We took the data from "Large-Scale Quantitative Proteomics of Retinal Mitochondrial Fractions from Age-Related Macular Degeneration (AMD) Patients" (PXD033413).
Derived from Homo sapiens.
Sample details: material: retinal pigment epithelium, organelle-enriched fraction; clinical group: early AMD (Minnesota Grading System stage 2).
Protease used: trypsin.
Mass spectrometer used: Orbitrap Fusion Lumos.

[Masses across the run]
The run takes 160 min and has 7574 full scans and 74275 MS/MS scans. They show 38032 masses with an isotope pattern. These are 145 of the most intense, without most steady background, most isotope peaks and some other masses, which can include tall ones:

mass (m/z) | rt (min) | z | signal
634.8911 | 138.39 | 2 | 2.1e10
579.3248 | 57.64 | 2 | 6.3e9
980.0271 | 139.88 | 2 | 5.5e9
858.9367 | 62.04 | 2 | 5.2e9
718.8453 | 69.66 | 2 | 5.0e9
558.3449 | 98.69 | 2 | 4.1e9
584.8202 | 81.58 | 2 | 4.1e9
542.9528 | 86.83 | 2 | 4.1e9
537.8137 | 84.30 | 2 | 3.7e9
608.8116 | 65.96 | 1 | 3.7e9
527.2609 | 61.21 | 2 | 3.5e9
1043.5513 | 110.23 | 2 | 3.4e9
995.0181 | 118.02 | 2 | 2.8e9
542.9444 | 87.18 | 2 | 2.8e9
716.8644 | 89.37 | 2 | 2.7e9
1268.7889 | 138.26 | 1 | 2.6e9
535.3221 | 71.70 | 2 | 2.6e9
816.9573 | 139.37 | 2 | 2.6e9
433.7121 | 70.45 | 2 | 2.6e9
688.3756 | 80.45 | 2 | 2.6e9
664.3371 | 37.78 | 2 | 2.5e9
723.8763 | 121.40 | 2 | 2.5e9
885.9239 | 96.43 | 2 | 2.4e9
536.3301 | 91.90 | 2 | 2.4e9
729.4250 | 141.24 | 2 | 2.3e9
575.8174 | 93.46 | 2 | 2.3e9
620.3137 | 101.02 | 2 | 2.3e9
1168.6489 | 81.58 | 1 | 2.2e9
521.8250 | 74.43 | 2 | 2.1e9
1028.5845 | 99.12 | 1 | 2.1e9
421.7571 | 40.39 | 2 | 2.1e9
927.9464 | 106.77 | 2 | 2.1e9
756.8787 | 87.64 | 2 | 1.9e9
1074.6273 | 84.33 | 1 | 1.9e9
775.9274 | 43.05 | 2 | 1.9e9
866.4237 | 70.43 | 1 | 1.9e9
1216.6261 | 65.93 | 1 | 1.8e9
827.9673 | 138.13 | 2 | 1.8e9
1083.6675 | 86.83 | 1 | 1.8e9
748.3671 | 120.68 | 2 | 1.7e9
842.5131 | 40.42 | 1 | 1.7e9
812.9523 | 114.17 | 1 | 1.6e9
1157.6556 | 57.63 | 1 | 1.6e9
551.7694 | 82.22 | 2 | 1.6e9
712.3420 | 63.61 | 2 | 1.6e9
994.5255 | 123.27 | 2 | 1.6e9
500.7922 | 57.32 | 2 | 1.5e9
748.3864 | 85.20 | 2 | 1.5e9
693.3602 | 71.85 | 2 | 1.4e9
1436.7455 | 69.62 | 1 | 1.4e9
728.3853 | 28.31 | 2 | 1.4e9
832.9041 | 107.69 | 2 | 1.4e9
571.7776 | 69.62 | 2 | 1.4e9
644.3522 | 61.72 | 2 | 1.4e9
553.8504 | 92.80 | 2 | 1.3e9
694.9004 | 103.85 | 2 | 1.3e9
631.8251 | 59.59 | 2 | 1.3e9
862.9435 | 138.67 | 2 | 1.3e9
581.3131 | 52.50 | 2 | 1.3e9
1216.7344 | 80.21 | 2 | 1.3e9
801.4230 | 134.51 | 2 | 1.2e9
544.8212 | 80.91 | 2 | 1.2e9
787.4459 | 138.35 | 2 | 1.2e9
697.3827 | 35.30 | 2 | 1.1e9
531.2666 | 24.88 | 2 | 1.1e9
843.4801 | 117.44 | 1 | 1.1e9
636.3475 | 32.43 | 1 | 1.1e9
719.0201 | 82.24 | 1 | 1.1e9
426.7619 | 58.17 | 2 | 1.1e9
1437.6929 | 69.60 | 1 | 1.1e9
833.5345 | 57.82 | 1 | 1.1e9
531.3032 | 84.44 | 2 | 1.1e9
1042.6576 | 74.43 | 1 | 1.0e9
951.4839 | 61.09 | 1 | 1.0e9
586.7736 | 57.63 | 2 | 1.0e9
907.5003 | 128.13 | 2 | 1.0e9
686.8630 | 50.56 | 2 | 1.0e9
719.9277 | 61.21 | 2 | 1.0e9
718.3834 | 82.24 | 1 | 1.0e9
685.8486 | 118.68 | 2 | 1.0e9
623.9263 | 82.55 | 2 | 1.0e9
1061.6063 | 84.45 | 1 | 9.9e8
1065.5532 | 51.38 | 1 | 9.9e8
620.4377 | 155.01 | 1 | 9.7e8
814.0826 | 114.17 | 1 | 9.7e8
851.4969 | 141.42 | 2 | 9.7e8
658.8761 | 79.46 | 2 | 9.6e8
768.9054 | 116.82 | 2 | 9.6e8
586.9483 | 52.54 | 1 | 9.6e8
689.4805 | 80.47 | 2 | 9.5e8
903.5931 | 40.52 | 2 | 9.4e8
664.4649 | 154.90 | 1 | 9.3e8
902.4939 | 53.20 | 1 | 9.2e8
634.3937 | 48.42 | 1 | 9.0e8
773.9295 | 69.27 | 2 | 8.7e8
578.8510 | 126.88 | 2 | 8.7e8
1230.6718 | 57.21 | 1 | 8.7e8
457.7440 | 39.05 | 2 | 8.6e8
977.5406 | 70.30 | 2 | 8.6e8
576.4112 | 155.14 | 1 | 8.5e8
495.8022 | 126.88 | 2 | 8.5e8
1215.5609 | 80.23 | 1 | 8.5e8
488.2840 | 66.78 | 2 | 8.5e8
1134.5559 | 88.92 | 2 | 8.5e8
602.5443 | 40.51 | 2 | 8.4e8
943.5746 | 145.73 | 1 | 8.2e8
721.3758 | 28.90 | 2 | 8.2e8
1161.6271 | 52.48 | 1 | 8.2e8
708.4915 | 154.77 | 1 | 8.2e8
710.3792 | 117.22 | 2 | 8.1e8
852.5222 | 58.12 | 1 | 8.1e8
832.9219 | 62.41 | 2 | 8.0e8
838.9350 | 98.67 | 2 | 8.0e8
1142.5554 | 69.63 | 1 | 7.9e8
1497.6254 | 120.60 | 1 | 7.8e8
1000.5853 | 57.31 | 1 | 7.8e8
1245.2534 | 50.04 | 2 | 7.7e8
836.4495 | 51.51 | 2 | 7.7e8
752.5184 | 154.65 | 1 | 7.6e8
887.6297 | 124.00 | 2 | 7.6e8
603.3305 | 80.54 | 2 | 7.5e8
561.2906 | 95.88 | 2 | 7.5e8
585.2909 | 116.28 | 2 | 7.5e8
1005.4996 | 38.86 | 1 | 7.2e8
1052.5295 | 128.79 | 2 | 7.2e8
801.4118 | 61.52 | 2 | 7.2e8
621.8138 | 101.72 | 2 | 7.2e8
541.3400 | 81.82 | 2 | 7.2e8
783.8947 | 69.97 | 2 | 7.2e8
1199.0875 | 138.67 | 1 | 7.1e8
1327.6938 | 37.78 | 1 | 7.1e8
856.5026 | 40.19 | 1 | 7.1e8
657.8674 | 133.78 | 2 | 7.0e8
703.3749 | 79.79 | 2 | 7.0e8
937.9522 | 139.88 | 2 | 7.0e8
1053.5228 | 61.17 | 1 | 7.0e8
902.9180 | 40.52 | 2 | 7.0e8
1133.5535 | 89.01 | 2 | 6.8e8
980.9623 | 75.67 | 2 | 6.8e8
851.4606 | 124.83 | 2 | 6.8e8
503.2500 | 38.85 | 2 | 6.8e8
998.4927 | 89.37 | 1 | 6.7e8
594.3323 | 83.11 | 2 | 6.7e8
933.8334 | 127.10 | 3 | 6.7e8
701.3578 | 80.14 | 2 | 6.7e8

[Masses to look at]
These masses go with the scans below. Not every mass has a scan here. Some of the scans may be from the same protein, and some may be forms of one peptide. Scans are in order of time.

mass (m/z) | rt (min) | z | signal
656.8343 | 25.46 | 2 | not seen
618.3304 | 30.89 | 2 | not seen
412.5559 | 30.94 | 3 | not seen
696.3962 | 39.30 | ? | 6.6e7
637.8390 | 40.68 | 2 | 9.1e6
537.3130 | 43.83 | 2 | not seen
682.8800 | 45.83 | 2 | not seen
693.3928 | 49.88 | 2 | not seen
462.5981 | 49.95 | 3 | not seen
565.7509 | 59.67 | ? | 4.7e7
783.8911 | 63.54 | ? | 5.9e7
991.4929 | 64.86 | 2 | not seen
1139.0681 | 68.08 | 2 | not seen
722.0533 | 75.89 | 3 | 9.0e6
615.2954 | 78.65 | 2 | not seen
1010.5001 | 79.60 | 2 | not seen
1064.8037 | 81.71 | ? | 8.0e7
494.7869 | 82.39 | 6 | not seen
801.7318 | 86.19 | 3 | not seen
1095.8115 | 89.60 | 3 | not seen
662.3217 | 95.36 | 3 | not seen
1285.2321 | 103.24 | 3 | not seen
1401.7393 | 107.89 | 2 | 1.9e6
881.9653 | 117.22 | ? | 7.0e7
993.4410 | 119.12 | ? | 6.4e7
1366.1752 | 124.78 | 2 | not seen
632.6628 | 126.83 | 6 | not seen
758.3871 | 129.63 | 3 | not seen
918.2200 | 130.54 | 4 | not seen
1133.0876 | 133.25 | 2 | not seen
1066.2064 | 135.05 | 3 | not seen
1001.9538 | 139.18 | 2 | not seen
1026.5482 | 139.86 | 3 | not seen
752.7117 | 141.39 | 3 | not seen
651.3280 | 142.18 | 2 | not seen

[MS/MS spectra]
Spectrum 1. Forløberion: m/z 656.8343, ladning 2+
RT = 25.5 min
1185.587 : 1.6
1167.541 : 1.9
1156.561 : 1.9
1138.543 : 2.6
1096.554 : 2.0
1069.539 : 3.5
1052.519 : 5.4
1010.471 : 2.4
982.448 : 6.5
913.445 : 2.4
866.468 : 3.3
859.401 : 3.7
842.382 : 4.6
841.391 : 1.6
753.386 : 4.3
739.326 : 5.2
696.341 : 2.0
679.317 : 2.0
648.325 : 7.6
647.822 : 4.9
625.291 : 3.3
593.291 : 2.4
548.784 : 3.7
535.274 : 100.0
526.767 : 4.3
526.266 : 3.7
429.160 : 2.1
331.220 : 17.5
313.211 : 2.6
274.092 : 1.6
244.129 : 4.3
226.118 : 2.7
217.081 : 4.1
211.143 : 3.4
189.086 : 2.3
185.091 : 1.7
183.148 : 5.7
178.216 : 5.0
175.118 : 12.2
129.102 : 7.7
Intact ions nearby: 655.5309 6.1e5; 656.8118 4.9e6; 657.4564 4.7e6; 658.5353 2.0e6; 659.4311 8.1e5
First choice: KDPIYSYDRR 0.99
Annotated peaks:
y1 +R: 175.118
y2 +R: 331.220
y5 +SYD: 696.341
y6 +Y: 859.401
y8 +PI: 1069.539
y8²⁺: 535.274
b2 +KD: 244.129
b8: 982.448
b9 +R: 1138.543
y2-H2O: 313.211
y5-NH3: 679.317
y6-H2O: 841.391
y6-NH3: 842.382
y8-NH3: 1052.519
y8-H2O²⁺: 526.266
y9-NH3: 1167.541
b2-H2O: 226.118
precursor-H2O²⁺: 647.822
precursor-NH3²⁺: 648.325
int(PI-CO): 183.148
int(PI): 211.143
int(PIYSYD): 739.326
y8-H2O²⁺+i: 526.767

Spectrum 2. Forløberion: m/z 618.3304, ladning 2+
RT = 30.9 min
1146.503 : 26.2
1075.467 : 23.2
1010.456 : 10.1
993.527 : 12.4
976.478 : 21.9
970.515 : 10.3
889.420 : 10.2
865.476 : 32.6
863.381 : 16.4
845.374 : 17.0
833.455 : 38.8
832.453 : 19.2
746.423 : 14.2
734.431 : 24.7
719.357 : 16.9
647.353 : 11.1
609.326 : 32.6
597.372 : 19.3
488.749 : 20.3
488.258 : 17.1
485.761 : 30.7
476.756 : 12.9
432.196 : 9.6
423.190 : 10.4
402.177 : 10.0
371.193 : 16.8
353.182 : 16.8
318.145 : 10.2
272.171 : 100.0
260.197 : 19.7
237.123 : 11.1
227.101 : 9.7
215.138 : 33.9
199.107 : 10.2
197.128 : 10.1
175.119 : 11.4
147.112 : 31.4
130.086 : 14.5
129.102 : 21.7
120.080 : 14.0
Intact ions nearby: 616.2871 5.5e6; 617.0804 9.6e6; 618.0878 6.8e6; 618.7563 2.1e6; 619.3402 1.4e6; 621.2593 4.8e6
First choice: ELQMHSHLLK 0.99
Annotated peaks:
y1 +K: 147.112
y2 +L: 260.197
y5 +SHL: 597.372
y6 +H: 734.431
y7 +M: 865.476
y8 +Q: 993.527
b3 +ELQ: 371.193
b7: 863.381
b7²⁺: 432.196
b8 +L: 976.478
y1-H2O: 129.102
y1-NH3: 130.086
y8-H2O²⁺: 488.258
y8-NH3²⁺: 488.749
b3-H2O: 353.182
b7-H2O: 845.374
b7-H2O²⁺: 423.190
a2: 215.138
precursor-H2O²⁺: 609.326

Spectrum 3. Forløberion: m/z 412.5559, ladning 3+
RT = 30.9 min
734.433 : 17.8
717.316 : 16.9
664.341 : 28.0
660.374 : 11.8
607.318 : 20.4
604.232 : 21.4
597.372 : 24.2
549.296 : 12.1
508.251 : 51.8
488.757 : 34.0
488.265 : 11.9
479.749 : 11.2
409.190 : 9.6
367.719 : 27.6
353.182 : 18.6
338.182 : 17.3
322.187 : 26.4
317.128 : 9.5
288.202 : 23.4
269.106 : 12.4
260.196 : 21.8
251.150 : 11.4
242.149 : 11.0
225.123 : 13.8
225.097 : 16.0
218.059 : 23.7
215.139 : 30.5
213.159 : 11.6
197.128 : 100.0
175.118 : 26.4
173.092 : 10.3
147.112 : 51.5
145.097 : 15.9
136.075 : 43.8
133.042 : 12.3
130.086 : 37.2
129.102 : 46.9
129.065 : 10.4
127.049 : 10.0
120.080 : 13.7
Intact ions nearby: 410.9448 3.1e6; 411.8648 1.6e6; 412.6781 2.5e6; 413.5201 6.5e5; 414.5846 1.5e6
Same neutral mass as scan 2, in a different charge state and at about the same time. Shared peaks include that scan's y1, y2, y5 and y6.
First choice: ELQMHSHLLK 0.90
Annotated peaks:
y1 +K: 147.112
y2 +L: 260.196
y5 +SHL: 597.372
y6 +H: 734.433
y6²⁺: 367.719
y1-H2O: 129.102
y1-NH3: 130.086
y8-H2O²⁺: 488.265
y8-NH3²⁺: 488.757
b2-H2O: 225.123
b3-H2O: 353.182
a2: 215.139
int(SHL): 338.182

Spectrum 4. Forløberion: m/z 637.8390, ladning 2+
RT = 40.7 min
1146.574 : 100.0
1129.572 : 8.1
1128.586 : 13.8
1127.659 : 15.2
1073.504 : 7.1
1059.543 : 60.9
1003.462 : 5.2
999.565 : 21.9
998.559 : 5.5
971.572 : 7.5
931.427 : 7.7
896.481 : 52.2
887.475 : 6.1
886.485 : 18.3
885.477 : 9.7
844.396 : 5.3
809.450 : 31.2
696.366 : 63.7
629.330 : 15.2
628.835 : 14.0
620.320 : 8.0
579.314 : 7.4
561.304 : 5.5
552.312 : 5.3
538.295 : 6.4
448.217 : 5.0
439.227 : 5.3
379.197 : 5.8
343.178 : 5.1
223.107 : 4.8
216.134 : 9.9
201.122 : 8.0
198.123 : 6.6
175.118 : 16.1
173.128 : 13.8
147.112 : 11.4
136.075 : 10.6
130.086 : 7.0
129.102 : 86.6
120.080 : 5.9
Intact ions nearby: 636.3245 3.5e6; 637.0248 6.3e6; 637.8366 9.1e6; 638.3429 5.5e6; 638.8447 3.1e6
First choice: KSYSLGSIYTR 0.99
Annotated peaks:
y1 +R: 175.118
y3 +YT: 439.227
y4 +I: 552.312
y6 +GS: 696.366
y7 +L: 809.450
y8 +S: 896.481
y9 +Y: 1059.543
y10 +S: 1146.574
b2 +KS: 216.134
b3 +Y: 379.197
b5 +SL: 579.314
b2-H2O: 198.123
b4-H2O: 448.217
b5-H2O: 561.304
precursor-H2O²⁺: 628.835
precursor-NH3²⁺: 629.330
int(SL-CO): 173.128
int(SL): 201.122
imm. Y: 136.075

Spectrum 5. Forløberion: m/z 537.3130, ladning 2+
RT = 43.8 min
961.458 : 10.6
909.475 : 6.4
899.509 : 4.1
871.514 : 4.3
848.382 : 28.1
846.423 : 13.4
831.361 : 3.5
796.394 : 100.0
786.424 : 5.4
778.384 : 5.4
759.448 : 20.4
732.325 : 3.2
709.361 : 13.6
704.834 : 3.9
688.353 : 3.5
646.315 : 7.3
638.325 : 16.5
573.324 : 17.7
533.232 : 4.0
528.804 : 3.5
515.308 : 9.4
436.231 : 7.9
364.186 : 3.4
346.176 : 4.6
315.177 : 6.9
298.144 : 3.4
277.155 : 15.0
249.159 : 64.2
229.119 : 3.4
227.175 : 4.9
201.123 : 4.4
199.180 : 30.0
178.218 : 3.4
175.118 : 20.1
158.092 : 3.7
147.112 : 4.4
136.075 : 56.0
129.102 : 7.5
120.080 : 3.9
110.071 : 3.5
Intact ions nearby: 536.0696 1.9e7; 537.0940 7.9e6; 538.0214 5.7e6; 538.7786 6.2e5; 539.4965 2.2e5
First choice: TGRPFGGLIR 0.90
Annotated peaks:
y1 +R: 175.118
y7: 759.448
b3 +TGR: 315.177
b8: 786.424
b9 +I: 899.509
y1-NH3: 158.092
a9: 871.514
precursor-NH3²⁺: 528.804
imm. F: 120.080
Probably co-isolated: YLSATTGFGR, 2+, precursor 536.77. Ions: b2 277.155, b3 364.186, y4 436.231, y6 638.325, y7 709.361, y8 796.394, y9 909.475

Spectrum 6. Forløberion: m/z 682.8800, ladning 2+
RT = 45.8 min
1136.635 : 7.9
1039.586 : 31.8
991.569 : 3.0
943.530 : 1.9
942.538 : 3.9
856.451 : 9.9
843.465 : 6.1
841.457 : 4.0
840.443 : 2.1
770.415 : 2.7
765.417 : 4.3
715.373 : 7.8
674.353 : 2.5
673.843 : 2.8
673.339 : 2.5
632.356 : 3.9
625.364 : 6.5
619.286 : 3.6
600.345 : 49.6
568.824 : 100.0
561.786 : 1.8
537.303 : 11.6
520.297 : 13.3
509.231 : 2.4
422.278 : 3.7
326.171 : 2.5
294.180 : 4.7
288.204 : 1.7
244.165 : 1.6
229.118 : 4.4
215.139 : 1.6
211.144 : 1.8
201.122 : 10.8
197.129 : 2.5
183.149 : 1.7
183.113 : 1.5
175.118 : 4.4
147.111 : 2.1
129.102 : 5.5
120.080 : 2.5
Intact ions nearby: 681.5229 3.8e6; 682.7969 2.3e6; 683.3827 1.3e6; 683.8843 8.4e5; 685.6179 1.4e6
First choice: DLPPVKDPGALSR 0.99
Annotated peaks:
y1 +R: 175.118
y6: 600.345
y7 +D: 715.373
y8 +K: 843.465
y9 +V: 942.538
y10 +P: 1039.586
y10²⁺: 520.297
y11 +P: 1136.635
y11²⁺: 568.824
y12²⁺ +L: 625.364
b2 +DL: 229.118
b3 +P: 326.171
b7: 765.417
a2: 201.122
int(LP-CO): 183.149
int(PV): 197.129
int(LP): 211.144
int(PPV): 294.180
int(PPVK): 422.278
int(PPVKD): 537.303

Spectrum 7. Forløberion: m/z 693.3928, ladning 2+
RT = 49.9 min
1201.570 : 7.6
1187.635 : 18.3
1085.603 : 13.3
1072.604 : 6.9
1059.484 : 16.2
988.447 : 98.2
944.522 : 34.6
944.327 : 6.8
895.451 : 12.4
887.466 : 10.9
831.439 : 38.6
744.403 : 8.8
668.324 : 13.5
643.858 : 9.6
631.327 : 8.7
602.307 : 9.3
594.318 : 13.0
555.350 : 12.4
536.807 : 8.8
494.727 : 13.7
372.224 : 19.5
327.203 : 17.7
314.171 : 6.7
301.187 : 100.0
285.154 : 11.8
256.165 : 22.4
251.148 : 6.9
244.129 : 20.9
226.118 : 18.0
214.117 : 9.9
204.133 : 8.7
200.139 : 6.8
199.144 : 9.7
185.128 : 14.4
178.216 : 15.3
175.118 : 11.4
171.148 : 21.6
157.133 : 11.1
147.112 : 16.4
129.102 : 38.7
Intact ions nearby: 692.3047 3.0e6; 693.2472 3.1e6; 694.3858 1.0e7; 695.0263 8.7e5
First choice: VVDKLSLC(cam)VAPGK 0.99
Annotated peaks:
y1 +K: 147.112
y2 +G: 204.133
y3 +P: 301.187
y4 +A: 372.224
y6 +C(cam)V: 631.327
y7 +L: 744.403
y8 +S: 831.439
y9 +L: 944.522
y10 +K: 1072.604
y10²⁺: 536.807
y11 +D: 1187.635
y11²⁺: 594.318
y12²⁺ +V: 643.858
b2 +VV: 199.144
b3 +D: 314.171
b5 +KL: 555.350
b10: 1085.603
y1-H2O: 129.102
a2: 171.148
int(APG): 226.118
int(DK): 244.129

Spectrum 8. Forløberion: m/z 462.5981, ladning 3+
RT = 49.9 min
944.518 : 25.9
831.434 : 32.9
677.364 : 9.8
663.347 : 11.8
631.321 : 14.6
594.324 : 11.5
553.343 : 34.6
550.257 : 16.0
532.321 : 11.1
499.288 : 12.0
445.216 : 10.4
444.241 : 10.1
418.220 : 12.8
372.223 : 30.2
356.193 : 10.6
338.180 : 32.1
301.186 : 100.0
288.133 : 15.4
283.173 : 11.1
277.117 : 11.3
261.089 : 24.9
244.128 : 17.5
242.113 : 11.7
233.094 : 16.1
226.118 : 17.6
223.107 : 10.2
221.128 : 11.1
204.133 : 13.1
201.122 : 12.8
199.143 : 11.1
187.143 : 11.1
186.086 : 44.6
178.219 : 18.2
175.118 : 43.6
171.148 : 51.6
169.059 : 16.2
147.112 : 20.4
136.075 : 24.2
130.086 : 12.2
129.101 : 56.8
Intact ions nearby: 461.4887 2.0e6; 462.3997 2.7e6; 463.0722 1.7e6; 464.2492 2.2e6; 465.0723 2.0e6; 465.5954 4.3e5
Same neutral mass as scan 7, at another charge and at about the same time. Shared peaks include scan 7's y1, y2, y3, y4, y6, y8, y9 and y11²⁺.
First choice: VVDKLSLC(cam)VAPGK 0.99
Annotated peaks:
y1 +K: 147.112
y2 +G: 204.133
y3 +P: 301.186
y4 +A: 372.223
y6 +C(cam)V: 631.321
y8 +SL: 831.434
y9 +L: 944.518
y11²⁺ +DK: 594.324
b2 +VV: 199.143
y1-H2O: 129.101
y1-NH3: 130.086
y3-H2O: 283.173
a2: 171.148
int(APG): 226.118
int(DKLS): 444.241

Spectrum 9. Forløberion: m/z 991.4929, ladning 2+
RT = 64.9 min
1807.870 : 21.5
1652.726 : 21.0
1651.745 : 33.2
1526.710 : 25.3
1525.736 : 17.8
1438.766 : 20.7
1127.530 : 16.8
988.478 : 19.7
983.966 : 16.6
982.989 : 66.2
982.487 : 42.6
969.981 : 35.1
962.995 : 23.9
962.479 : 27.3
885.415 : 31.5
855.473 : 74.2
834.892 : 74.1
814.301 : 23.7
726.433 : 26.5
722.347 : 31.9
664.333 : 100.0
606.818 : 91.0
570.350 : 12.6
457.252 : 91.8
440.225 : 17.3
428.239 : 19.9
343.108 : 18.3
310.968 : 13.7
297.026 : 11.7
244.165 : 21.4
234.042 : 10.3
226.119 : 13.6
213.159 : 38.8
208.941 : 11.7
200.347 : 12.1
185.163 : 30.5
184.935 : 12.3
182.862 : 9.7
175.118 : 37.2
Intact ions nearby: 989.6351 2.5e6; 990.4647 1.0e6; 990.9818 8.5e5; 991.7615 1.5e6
First choice: LVTPEDDELDELRPGQR 0.99
Annotated peaks:
y1 +R: 175.118
y4 +PGQ: 457.252
y6 +LR: 726.433
y7 +E: 855.473
y10²⁺ +ELD: 606.818
y11²⁺ +D: 664.333
y14²⁺ +PED: 834.892
y15²⁺ +T: 885.415
b2 +LV: 213.159
b13: 1525.736
b16 +PGQ: 1807.870
y4-NH3: 440.225
y14-NH3: 1651.745
a2: 185.163
precursor-H2O²⁺: 982.487
precursor-NH3²⁺: 982.989

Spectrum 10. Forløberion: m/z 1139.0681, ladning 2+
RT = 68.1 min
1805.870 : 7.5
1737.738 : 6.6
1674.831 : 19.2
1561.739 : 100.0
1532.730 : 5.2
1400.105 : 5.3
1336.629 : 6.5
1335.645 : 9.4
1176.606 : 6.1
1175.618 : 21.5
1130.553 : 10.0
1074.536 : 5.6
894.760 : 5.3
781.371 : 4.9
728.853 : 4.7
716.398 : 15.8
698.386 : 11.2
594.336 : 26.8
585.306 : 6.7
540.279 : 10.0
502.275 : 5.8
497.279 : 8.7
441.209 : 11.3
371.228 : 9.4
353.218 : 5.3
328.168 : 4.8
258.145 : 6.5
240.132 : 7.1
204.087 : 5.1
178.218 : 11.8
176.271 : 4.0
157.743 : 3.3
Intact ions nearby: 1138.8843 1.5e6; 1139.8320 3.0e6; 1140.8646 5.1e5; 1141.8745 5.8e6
First choice: EKLTMLPEC(cam)PEGAGGLPPPQR 0.99
Annotated peaks:
y4: 497.279
y5 +P: 594.336
y12: 1175.618
y13 +C(cam): 1335.645
y15 +PE: 1561.739
y15²⁺: 781.371
y16 +L: 1674.831
y17 +M: 1805.870
y20²⁺ +KLT: 1074.536
b2 +EK: 258.145
b3 +L: 371.228
b6 +TML: 716.398
b13²⁺: 728.853
b2-H2O: 240.132
b3-H2O: 353.218
b5-H2O: 585.306
b6-H2O: 698.386
precursor-NH3²⁺: 1130.553

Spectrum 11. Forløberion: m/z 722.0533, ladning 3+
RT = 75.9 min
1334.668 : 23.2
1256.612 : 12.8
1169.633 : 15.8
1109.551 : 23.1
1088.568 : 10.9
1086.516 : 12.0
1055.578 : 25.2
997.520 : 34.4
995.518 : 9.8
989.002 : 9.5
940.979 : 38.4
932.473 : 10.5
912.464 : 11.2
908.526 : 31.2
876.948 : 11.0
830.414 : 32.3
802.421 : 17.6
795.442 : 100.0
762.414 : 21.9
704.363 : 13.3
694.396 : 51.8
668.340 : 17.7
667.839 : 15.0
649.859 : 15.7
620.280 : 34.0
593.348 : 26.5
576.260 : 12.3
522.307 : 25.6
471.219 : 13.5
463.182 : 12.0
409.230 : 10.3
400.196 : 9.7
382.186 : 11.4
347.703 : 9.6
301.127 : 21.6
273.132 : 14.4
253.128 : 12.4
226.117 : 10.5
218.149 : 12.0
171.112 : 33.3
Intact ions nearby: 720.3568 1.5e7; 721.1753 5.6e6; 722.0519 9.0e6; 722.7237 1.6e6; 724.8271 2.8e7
First choice: AVLGANDPEKNFLTTAIRPH 0.99
Annotated peaks:
y2 +PH: 253.128
y3 +R: 409.230
y4 +I: 522.307
y5 +A: 593.348
y6 +T: 694.396
y6²⁺: 347.703
y7 +T: 795.442
y8 +L: 908.526
y10 +NF: 1169.633
y13²⁺ +PEK: 762.414
y15²⁺ +ND: 876.948
y16²⁺ +A: 912.464
y17²⁺ +G: 940.979
y18²⁺ +L: 997.520
b2 +AV: 171.112
b10: 995.518
b11 +N: 1109.551
b12 +F: 1256.612
y17-NH3²⁺: 932.473
y18-NH3²⁺: 989.002

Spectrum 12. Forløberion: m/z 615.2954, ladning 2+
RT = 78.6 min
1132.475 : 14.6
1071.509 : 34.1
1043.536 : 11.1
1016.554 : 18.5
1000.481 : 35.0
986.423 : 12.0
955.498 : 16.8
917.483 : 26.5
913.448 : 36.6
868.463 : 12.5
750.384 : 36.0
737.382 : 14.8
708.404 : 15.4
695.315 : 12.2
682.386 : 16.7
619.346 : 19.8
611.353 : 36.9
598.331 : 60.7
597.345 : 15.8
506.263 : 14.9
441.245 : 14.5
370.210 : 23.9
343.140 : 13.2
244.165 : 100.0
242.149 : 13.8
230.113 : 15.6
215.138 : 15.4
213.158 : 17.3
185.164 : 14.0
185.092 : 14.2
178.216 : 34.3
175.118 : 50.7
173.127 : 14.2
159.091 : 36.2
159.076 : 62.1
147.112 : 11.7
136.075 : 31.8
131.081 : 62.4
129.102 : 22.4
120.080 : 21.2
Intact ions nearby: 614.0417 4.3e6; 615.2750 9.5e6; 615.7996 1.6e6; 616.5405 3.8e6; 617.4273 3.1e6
First choice: SAASYMLFDPK 0.99
Annotated peaks:
y1 +K: 147.112
y2 +P: 244.165
y4 +FD: 506.263
y5 +L: 619.346
y6 +M: 750.384
y7 +Y: 913.448
y8 +S: 1000.481
y9 +A: 1071.509
b2 +SA: 159.076
b3 +A: 230.113
b9: 986.423
y1-H2O: 129.102
a2: 131.081
imm. F: 120.080
imm. Y: 136.075

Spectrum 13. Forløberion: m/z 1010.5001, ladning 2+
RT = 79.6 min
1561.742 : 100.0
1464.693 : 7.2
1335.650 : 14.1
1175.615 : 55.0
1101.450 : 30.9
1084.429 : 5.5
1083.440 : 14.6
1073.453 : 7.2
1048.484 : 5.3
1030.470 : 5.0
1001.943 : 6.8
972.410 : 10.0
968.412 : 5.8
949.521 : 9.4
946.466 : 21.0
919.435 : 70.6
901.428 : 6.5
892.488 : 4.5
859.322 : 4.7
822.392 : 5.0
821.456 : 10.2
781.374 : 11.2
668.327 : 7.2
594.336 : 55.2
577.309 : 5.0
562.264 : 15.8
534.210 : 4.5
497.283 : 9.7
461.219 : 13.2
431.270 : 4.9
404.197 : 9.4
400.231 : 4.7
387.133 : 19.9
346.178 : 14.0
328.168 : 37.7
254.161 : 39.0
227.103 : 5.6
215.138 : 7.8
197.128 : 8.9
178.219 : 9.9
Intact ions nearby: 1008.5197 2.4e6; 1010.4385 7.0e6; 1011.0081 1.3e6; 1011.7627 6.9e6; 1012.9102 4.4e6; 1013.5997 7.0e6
Against scan 10, the neutral mass is about 257.14 Da lighter. The peaks in common include scan 10's y4, y5, y12, y13, y15 and y15²⁺.
First choice: LTMLPEC(cam)PEGAGGLPPPQR 0.99
Annotated peaks:
y3 +PQR: 400.231
y4 +P: 497.283
y5 +P: 594.336
y8 +GGL: 821.456
y10 +GA: 949.521
y12 +PE: 1175.615
y13 +C(cam): 1335.650
y13²⁺: 668.327
y14 +E: 1464.693
y15 +P: 1561.742
y15²⁺: 781.374
b2 +LT: 215.138
b3 +M: 346.178
y5-NH3: 577.309
b2-H2O: 197.128
b3-H2O: 328.168
int(PE): 227.103
int(PEC(cam)): 387.133

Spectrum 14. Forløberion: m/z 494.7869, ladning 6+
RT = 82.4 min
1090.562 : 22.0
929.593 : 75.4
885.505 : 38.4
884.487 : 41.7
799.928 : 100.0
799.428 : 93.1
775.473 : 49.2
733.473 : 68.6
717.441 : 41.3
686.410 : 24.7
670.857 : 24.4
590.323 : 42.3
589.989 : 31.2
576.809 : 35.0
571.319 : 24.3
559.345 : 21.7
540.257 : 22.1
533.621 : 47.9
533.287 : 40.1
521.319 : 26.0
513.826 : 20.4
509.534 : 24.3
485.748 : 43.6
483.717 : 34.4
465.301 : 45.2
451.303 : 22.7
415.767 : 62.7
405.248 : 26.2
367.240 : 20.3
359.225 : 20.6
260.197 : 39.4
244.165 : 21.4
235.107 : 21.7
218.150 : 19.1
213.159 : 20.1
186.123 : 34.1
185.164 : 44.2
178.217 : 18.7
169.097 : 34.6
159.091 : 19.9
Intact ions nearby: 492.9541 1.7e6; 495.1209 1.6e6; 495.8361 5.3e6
First choice: LVGRPPLPVPAVGIGTVHLHQHEDILAK 0.90
Annotated peaks:
y2 +AK: 218.150
y5 +DIL: 559.345
y9: 1090.562
y11²⁺ +HL: 670.857
y14²⁺ +GTV: 799.428
y14³⁺: 533.287
y16²⁺ +GI: 884.487
y16³⁺: 589.989
b2 +LV: 213.159
b7: 733.473
b7²⁺: 367.240
b8²⁺ +P: 415.767
b9 +V: 929.593
b9²⁺: 465.301
b10²⁺ +P: 513.826
a2: 185.164
int(PA): 169.097
int(PPLP): 405.248
y14³⁺+i: 533.621
y16³⁺+i: 590.323
y14²⁺+i: 799.928

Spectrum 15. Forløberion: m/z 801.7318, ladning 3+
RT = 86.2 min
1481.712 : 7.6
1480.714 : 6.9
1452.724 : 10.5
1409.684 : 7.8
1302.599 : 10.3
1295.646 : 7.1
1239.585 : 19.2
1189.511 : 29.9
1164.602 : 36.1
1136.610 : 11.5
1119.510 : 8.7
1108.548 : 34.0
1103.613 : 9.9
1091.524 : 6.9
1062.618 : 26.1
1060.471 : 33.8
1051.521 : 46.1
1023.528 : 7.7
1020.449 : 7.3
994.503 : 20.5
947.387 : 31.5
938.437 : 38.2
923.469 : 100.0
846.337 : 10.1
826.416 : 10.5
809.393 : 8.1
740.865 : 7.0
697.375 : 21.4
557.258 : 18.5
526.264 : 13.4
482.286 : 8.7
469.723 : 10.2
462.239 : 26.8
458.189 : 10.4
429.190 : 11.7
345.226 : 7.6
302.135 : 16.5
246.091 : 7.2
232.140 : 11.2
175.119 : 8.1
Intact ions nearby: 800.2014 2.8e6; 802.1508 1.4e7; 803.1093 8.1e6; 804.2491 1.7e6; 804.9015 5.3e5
First choice: VYRDFQELLMNAPESQHLGR 0.99
Annotated peaks:
y1 +R: 175.119
y2 +G: 232.140
y3 +L: 345.226
y4 +H: 482.286
y6 +SQ: 697.375
y7 +E: 826.416
y8 +P: 923.469
y8²⁺: 462.239
y9 +A: 994.503
y10 +N: 1108.548
y11 +M: 1239.585
b6: 809.393
b7 +E: 938.437
b7²⁺: 469.723
b8 +L: 1051.521
b8²⁺: 526.264
b9 +L: 1164.602
b10 +M: 1295.646
b11 +N: 1409.684
b12 +A: 1480.714
b12²⁺: 740.865
y10-NH3: 1091.524
a8: 1023.528
a9: 1136.610
a12: 1452.724
int(MN): 246.091
b12+i: 1481.712

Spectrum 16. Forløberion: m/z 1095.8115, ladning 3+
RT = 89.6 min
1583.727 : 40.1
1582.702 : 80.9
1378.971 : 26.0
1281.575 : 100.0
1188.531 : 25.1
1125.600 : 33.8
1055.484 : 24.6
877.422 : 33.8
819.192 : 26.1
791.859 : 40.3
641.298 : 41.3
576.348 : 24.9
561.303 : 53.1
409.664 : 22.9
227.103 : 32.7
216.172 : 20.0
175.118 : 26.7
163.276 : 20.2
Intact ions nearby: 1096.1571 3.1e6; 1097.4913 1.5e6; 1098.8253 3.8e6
First choice: GADSFC(cam)TPEPESLGPGTPGFPEQEEDELHR 0.60; else none of these 0.40
Annotated peaks:
y1 +R: 175.118
y8: 1055.484
y10 +PE: 1281.575
y10²⁺: 641.298
y13 +PGF: 1582.702
y13²⁺: 791.859
int(PE): 227.103

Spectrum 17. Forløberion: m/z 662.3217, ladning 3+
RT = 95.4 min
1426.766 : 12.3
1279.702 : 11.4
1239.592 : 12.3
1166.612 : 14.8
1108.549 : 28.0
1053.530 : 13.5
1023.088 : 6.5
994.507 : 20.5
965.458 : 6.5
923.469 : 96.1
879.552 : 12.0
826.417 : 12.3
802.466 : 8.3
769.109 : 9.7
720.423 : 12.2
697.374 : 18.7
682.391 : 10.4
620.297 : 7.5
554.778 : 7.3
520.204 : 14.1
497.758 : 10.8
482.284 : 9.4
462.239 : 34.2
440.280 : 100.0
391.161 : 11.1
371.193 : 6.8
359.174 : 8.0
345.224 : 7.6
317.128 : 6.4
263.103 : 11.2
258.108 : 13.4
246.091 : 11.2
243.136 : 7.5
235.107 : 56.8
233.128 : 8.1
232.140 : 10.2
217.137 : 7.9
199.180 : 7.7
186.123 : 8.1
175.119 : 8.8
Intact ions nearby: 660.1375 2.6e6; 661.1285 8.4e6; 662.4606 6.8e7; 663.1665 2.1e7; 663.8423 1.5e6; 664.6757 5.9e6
Against scan 15, this peptide measures about 418.23 Da lighter. The peaks in common include that scan's y4, y6, y7, y8, y8²⁺, y9, y10 and y11. Shifted by that mass: that scan's b6 to 391.161 (b3 here), b7 to 520.204 (b4 here).
First choice: DFQELLMNAPESQHLGR 0.99
Annotated peaks:
y1 +R: 175.119
y2 +G: 232.140
y3 +L: 345.224
y4 +H: 482.284
y6 +SQ: 697.374
y7 +E: 826.417
y8 +P: 923.469
y8²⁺: 462.239
y9 +A: 994.507
y9²⁺: 497.758
y10 +N: 1108.549
y10²⁺: 554.778
y11 +M: 1239.592
y11²⁺: 620.297
b2 +DF: 263.103
b3 +Q: 391.161
b4 +E: 520.204
a2: 235.107
int(EL): 243.136
int(MN): 246.091
int(QE): 258.108
int(MNA): 317.128
int(LMN): 359.174
int(QEL): 371.193

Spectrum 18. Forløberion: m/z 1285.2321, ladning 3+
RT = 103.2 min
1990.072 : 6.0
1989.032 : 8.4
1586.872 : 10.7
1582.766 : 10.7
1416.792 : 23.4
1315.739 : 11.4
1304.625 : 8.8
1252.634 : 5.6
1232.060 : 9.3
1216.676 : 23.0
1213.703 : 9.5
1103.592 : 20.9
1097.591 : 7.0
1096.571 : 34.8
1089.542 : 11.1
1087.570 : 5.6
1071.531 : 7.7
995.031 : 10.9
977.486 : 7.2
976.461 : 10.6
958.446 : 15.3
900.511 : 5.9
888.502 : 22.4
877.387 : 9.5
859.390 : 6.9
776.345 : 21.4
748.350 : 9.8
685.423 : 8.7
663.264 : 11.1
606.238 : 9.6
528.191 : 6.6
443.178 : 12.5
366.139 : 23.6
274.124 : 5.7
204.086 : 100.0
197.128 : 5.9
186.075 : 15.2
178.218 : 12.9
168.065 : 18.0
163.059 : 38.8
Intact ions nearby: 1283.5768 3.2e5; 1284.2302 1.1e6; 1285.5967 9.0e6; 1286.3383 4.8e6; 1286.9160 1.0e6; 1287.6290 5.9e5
First choice: SPEEYGITVISQPLN(HexNAc2Hex9)LTK 0.90
Annotated peaks:
y6: 685.423
y8 +SQ: 900.511
y11 +TVI: 1213.703
b4: 443.178
b5 +Y: 606.238
b6 +G: 663.264
b7 +I: 776.345
b8 +T: 877.387
b9 +V: 976.461
b10 +I: 1089.542
b12 +SQ: 1304.625
b8-H2O: 859.390
b9-H2O: 958.446
b10-H2O: 1071.531
a7: 748.350
oxonium HexNAc-2H2O: 168.065
oxonium HexNAc-H2O: 186.075
oxonium HexNAc: 204.086
oxonium HexHexNAc: 366.139
oxonium Hex2HexNAc: 528.191
Y0²⁺: 995.031
Y1²⁺: 1096.571
Y0: 1989.032

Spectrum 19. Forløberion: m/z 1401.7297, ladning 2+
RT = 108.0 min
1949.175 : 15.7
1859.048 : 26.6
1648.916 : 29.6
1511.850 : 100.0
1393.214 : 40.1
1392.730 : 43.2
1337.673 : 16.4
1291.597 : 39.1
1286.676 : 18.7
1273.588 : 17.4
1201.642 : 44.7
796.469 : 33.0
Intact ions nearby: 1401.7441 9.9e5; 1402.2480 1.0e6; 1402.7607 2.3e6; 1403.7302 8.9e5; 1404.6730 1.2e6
First choice: ESALPC(cam)QASPLHPALAYSLPQSPIVR 0.60; else none of these 0.40
Annotated peaks:
y7: 796.469
y14: 1511.850
y15 +H: 1648.916
y17 +PL: 1859.048
y22²⁺: 1201.642
b12: 1291.597
b12-H2O: 1273.588
precursor-H2O²⁺: 1392.730
precursor-NH3²⁺: 1393.214

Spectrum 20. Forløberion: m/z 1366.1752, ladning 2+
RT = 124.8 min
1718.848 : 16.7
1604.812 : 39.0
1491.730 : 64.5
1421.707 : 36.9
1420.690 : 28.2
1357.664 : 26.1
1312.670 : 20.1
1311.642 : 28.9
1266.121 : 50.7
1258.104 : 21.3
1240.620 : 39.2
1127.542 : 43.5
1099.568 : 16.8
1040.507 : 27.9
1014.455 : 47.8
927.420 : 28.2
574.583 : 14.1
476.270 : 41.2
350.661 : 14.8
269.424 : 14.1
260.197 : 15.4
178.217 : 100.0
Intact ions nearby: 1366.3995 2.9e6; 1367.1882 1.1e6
First choice: SIPDTYAEHLIAGGLMTQEEVSEIK 0.90
Annotated peaks:
y2 +IK: 260.197
y4 +SE: 476.270
y13: 1420.690
y14 +A: 1491.730
y15 +I: 1604.812
y23²⁺: 1266.121
b9: 1014.455
b10 +L: 1127.542
b11 +I: 1240.620
b12 +A: 1311.642
precursor-NH3²⁺: 1357.664

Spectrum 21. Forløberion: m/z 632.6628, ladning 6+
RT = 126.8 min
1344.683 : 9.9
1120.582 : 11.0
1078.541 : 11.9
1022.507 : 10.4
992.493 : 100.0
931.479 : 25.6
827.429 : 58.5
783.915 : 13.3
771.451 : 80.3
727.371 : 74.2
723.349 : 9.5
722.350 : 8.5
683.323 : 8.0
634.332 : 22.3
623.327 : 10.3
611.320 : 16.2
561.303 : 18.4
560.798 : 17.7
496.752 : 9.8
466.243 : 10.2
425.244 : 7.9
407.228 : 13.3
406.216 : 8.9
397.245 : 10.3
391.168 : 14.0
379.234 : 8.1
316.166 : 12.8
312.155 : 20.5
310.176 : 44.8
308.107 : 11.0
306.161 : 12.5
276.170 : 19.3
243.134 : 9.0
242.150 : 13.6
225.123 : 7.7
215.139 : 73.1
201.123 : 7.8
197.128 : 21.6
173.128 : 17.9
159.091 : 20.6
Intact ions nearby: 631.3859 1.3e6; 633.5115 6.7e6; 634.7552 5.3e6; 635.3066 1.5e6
First choice: no reliable match

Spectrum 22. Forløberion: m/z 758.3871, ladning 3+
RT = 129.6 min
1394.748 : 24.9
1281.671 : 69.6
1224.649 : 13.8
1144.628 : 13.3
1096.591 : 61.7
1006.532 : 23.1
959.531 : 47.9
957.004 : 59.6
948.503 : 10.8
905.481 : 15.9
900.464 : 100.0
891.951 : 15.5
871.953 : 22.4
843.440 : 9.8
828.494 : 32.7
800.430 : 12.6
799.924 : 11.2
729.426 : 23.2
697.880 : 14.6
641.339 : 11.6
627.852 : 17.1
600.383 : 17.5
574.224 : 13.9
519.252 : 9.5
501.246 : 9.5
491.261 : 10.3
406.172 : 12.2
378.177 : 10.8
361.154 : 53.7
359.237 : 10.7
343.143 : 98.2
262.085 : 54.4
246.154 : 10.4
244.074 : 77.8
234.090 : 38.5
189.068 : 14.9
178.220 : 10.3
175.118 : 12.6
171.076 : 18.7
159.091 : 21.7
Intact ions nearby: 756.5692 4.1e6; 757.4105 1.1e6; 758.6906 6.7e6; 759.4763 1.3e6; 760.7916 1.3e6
First choice: C(cam)TVIGGSGFLGQHMVEQLLAR 0.99
Annotated peaks:
y1 +R: 175.118
y2 +A: 246.154
y3 +L: 359.237
y5 +QL: 600.383
y6 +E: 729.426
y7 +V: 828.494
y8 +M: 959.531
y9 +H: 1096.591
y10 +Q: 1224.649
y11 +G: 1281.671
y11²⁺: 641.339
y12 +L: 1394.748
y12²⁺: 697.880
y14²⁺ +GF: 799.924
y15²⁺ +S: 843.440
y16²⁺ +G: 871.953
y17²⁺ +G: 900.464
y18²⁺ +I: 957.004
y19²⁺ +V: 1006.532
b2 +C(cam)T: 262.085
b3 +V: 361.154
y17-NH3²⁺: 891.951
b2-H2O: 244.074
b3-H2O: 343.143
a2: 234.090
y14²⁺+i: 800.430

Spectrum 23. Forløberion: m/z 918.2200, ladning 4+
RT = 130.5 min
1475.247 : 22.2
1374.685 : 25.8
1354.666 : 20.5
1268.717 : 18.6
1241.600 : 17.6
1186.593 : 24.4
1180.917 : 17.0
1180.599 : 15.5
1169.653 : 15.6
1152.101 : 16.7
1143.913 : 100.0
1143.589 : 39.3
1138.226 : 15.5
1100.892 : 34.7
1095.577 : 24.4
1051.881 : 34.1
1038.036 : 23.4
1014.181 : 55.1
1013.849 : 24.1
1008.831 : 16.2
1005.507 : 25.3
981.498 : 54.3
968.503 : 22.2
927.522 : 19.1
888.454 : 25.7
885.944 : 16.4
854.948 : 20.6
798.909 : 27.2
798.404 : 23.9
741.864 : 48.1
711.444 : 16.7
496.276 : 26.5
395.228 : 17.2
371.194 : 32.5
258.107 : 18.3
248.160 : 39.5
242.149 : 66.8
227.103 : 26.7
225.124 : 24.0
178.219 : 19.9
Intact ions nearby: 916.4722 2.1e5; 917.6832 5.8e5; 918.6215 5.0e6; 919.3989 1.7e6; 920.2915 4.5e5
First choice: IQEFIHRPSMQDLLWVTRPLMQNGGPETFTK 0.90
Annotated peaks:
y2 +TK: 248.160
y3 +F: 395.228
y4 +T: 496.276
y16²⁺: 888.454
y17²⁺ +W: 981.498
y18²⁺ +L: 1038.036
y20²⁺ +DL: 1152.101
y26³⁺: 1013.849
y29³⁺ +EFI: 1143.589
b2 +IQ: 242.149
b3 +E: 371.194
b12²⁺: 741.864
b13²⁺ +L: 798.404
b14²⁺ +L: 854.948
b2-NH3: 225.124
int(PE): 227.103
int(QE): 258.107
b13²⁺+i: 798.909
y26³⁺+i: 1014.181

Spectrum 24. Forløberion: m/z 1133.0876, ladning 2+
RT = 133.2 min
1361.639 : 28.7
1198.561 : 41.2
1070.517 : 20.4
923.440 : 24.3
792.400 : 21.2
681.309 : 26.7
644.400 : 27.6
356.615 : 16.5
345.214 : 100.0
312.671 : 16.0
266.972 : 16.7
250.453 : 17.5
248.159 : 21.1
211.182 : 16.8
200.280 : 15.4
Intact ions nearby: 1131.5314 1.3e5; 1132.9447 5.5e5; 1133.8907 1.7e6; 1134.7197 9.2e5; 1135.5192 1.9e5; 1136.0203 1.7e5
First choice: IAIDHNQMFQYFITVVPTK 0.90
Annotated peaks:
y2 +TK: 248.159
y3 +P: 345.214
y6 +TVV: 644.400
b7: 792.400
b8 +M: 923.440
b9 +F: 1070.517
b10 +Q: 1198.561
b11 +Y: 1361.639
b11²⁺: 681.309

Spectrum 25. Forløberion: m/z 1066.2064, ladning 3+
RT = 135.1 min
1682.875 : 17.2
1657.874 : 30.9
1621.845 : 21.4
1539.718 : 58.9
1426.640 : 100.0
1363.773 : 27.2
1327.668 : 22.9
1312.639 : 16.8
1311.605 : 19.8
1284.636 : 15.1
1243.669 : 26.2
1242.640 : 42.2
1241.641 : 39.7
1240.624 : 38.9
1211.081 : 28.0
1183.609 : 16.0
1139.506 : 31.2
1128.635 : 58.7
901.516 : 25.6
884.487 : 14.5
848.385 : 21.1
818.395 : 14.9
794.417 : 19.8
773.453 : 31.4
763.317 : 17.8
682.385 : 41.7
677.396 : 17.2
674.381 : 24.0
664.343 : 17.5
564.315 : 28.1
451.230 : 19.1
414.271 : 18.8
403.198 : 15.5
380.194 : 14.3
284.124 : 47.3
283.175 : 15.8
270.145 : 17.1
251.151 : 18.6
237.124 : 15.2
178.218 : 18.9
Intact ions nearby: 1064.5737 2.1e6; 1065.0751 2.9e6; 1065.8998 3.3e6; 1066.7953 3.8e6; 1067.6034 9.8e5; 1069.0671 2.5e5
First choice: SSIYGRPGAC(cam)YVDIPADFVNLQVNVNSIK 0.90
Annotated peaks:
y6: 674.381
y7 +V: 773.453
y8 +Q: 901.516
y10 +NL: 1128.635
y15: 1657.874
b6: 664.343
b12: 1311.605
b13 +D: 1426.640
b14 +I: 1539.718
y8-NH3: 884.487
b3-H2O: 270.145
int(PAD): 284.124

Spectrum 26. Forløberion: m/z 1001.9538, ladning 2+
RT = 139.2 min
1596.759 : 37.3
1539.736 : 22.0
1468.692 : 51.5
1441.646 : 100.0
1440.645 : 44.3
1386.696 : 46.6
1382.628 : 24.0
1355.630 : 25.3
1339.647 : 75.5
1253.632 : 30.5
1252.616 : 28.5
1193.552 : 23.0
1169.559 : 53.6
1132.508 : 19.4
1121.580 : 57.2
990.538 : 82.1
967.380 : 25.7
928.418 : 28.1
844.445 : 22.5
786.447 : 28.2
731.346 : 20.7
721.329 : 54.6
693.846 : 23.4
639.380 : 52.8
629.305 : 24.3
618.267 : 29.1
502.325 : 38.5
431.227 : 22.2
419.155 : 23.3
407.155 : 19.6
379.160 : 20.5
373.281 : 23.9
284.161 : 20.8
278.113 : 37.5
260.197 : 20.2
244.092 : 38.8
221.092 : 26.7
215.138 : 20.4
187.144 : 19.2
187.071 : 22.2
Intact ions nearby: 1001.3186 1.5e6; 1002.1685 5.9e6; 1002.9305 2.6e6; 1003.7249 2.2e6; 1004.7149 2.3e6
First choice: YGGEGAESMMGFFHELLK 0.99
Annotated peaks:
y2 +LK: 260.197
y3 +L: 373.281
y4 +E: 502.325
y5 +H: 639.380
y6 +F: 786.447
y8 +GF: 990.538
y9 +M: 1121.580
y10 +M: 1252.616
y11 +S: 1339.647
y12 +E: 1468.692
y13 +A: 1539.736
y14 +G: 1596.759
b2 +YG: 221.092
b3 +G: 278.113
b4 +E: 407.155
a4: 379.160
int(GE): 187.071
int(GGE): 244.092
int(AESM): 419.155

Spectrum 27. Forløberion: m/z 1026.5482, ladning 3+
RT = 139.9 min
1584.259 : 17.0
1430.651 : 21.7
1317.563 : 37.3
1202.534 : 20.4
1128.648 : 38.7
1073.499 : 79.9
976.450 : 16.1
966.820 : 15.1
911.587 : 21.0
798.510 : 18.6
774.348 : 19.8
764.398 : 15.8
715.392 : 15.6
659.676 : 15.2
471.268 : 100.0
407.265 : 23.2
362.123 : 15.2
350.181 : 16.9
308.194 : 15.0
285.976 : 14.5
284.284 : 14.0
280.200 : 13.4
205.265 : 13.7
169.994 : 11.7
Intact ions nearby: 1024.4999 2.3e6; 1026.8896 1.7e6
First choice: KLSTAIALIGC(cam)PPLVLLDEPTTGMDPQAR 0.90
Annotated peaks:
y4: 471.268
y7 +GMD: 774.348
y9 +TT: 976.450
y10 +P: 1073.499
y11 +E: 1202.534
y12 +D: 1317.563
y13 +L: 1430.651
b8: 798.510
b9 +I: 911.587
b11 +GC(cam): 1128.648
int(PPL): 308.194
int(PPLV): 407.265

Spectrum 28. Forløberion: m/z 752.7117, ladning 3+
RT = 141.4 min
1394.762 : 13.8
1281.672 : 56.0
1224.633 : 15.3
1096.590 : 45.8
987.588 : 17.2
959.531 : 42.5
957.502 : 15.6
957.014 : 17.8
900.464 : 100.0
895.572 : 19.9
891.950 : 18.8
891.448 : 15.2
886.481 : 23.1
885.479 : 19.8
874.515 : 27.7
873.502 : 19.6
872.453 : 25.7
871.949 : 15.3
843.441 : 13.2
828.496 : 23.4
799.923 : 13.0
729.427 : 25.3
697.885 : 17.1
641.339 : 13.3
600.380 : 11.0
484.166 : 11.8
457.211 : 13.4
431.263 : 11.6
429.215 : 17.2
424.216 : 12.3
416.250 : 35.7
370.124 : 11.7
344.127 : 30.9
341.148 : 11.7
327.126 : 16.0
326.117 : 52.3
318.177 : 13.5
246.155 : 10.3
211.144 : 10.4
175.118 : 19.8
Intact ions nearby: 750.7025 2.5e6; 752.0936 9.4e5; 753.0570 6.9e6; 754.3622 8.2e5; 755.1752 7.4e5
Against scan 22, the neutral mass is about 17.03 Da lighter. Shared peaks include scan 22's y11²⁺, y12, y12²⁺, y14²⁺, y15²⁺, y16²⁺, y17²⁺ and y18²⁺. Shifted by that mass: that scan's b3 to 344.127.
First choice: C(pyrocam)TVIGGSGFLGQHMVEQLLAR 0.70; else none of these 0.30
Annotated peaks:
y1 +R: 175.118
y2 +A: 246.155
y5 +QLL: 600.380
y6 +E: 729.427
y7 +V: 828.496
y8 +M: 959.531
y9 +H: 1096.590
y10 +Q: 1224.633
y11 +G: 1281.672
y11²⁺: 641.339
y12 +L: 1394.762
y12²⁺: 697.885
y14²⁺ +GF: 799.923
y15²⁺ +S: 843.441
y16²⁺ +G: 871.949
y17²⁺ +G: 900.464
y18²⁺ +I: 957.014
b3 +C(pyrocam)TV: 344.127
b4 +I: 457.211
y17-H2O²⁺: 891.448
y17-NH3²⁺: 891.950
b3-H2O: 326.117
a4: 429.215
y16²⁺+i: 872.453

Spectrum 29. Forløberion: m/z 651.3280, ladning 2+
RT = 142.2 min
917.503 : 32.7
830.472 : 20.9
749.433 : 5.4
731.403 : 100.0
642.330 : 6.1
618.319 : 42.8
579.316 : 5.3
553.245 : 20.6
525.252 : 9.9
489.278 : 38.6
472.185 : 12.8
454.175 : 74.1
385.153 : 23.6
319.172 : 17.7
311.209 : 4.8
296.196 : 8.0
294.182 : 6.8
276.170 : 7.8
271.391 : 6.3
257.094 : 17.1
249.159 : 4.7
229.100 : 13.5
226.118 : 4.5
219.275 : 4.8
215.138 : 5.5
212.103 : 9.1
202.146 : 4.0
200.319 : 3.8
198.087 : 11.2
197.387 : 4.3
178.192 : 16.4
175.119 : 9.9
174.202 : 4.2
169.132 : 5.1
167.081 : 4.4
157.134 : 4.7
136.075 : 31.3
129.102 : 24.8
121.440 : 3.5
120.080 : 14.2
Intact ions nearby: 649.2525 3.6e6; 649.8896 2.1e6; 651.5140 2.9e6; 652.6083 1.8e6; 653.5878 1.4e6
First choice: C(pyrocam)LQSVLEGLGSR 0.75; else none of these 0.25
Annotated peaks:
y1 +R: 175.119
y3 +GS: 319.172
y5 +GL: 489.278
y6 +E: 618.319
y7 +L: 731.403
y8 +V: 830.472
y9 +S: 917.503
b2 +C(pyrocam)L: 257.094
b3 +Q: 385.153
b4 +S: 472.185
b4-H2O: 454.175
b5-H2O: 553.245
a2: 229.100
precursor-H2O²⁺: 642.330

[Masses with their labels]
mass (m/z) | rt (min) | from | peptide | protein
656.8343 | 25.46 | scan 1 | KDPIYSYDRR | ABCA4
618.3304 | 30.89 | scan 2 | ELQMHSHLLK | DHTKD1
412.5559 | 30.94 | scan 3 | ELQMHSHLLK | DHTKD1
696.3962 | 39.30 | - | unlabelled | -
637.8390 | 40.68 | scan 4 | KSYSLGSIYTR | TREX1
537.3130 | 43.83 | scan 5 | TGRPFGGLIR | SLC4A2
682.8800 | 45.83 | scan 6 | DLPPVKDPGALSR | TREX1
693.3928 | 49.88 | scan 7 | VVDKLSLC(cam)VAPGK | TREX1
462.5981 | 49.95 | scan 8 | VVDKLSLC(cam)VAPGK | TREX1
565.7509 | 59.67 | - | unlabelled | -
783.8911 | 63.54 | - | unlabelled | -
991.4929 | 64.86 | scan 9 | LVTPEDDELDELRPGQR | VAC14
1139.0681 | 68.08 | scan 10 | EKLTMLPEC(cam)PEGAGGLPPPQR | ABCA4
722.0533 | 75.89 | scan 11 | AVLGANDPEKNFLTTAIRPH | NSDHL
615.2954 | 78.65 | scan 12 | SAASYMLFDPK | P3H4
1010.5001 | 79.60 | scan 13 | LTMLPEC(cam)PEGAGGLPPPQR | ABCA4
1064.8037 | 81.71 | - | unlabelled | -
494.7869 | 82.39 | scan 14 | LVGRPPLPVPAVGIGTVHLHQHEDILAK | DHTKD1
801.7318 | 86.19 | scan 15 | VYRDFQELLMNAPESQHLGR | ABCA4
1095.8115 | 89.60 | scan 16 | GADSFC(cam)TPEPESLGPGTPGFPEQEEDELHR (uncertain) | SLC4A2, if the peptide is right
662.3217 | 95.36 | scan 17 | DFQELLMNAPESQHLGR | ABCA4
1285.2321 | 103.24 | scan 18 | SPEEYGITVISQPLN(HexNAc2Hex9)LTK | ABCA4
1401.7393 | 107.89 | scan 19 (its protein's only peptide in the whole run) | ESALPC(cam)QASPLHPALAYSLPQSPIVR (uncertain) | GLMP, if the peptide is right (rests on one peptide)
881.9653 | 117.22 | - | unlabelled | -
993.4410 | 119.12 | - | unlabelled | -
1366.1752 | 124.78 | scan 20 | SIPDTYAEHLIAGGLMTQEEVSEIK | DHTKD1
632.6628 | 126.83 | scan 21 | unlabelled | -
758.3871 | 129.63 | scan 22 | C(cam)TVIGGSGFLGQHMVEQLLAR | NSDHL
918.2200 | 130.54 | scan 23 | IQEFIHRPSMQDLLWVTRPLMQNGGPETFTK | ABCA4
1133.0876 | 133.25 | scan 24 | IAIDHNQMFQYFITVVPTK | ERGIC2
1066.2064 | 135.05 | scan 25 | SSIYGRPGAC(cam)YVDIPADFVNLQVNVNSIK | HACL1
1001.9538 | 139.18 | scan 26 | YGGEGAESMMGFFHELLK | DHTKD1
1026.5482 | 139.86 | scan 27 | KLSTAIALIGC(cam)PPLVLLDEPTTGMDPQAR | ABCA4
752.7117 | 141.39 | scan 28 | C(pyrocam)TVIGGSGFLGQHMVEQLLAR (uncertain) | NSDHL, if the peptide is right
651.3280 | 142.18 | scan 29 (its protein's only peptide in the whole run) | C(pyrocam)LQSVLEGLGSR (uncertain) | CHPF, if the peptide is right (rests on one peptide)

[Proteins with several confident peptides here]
- Scans 1, 10, 13, 15, 17, 18, 23 and 27: 8 peptides of Retinal-specific phospholipid-transporting ATPase ABCA4 (ABCA4, P78363). These scans cover residues 105-124, 284-314, 356-365, 1494-1514, 1648-1665 and 2078-2106 of its 2273 residues.
- Scans 2, 3, 14, 20 and 26: 4 peptides of 2-oxoadipate dehydrogenase complex component E1 (DHTKD1, Q96HY7). These scans cover residues 190-207, 457-481, 544-553 and 889-916 of its 919 residues.
- Scans 4, 6, 7 and 8: 3 peptides of Three-prime repair exonuclease 1 (TREX1, Q9NSU2). These scans cover residues 63-75, 175-185 and 272-284 of its 314 residues.
- Scans 11 and 22: 2 peptides of Sterol-4-alpha-carboxylate 3-dehydrogenase, decarboxylating (NSDHL, Q15738). These scans cover residues 40-60 and 182-201 of its 373 residues. Scan 28 may belong here too.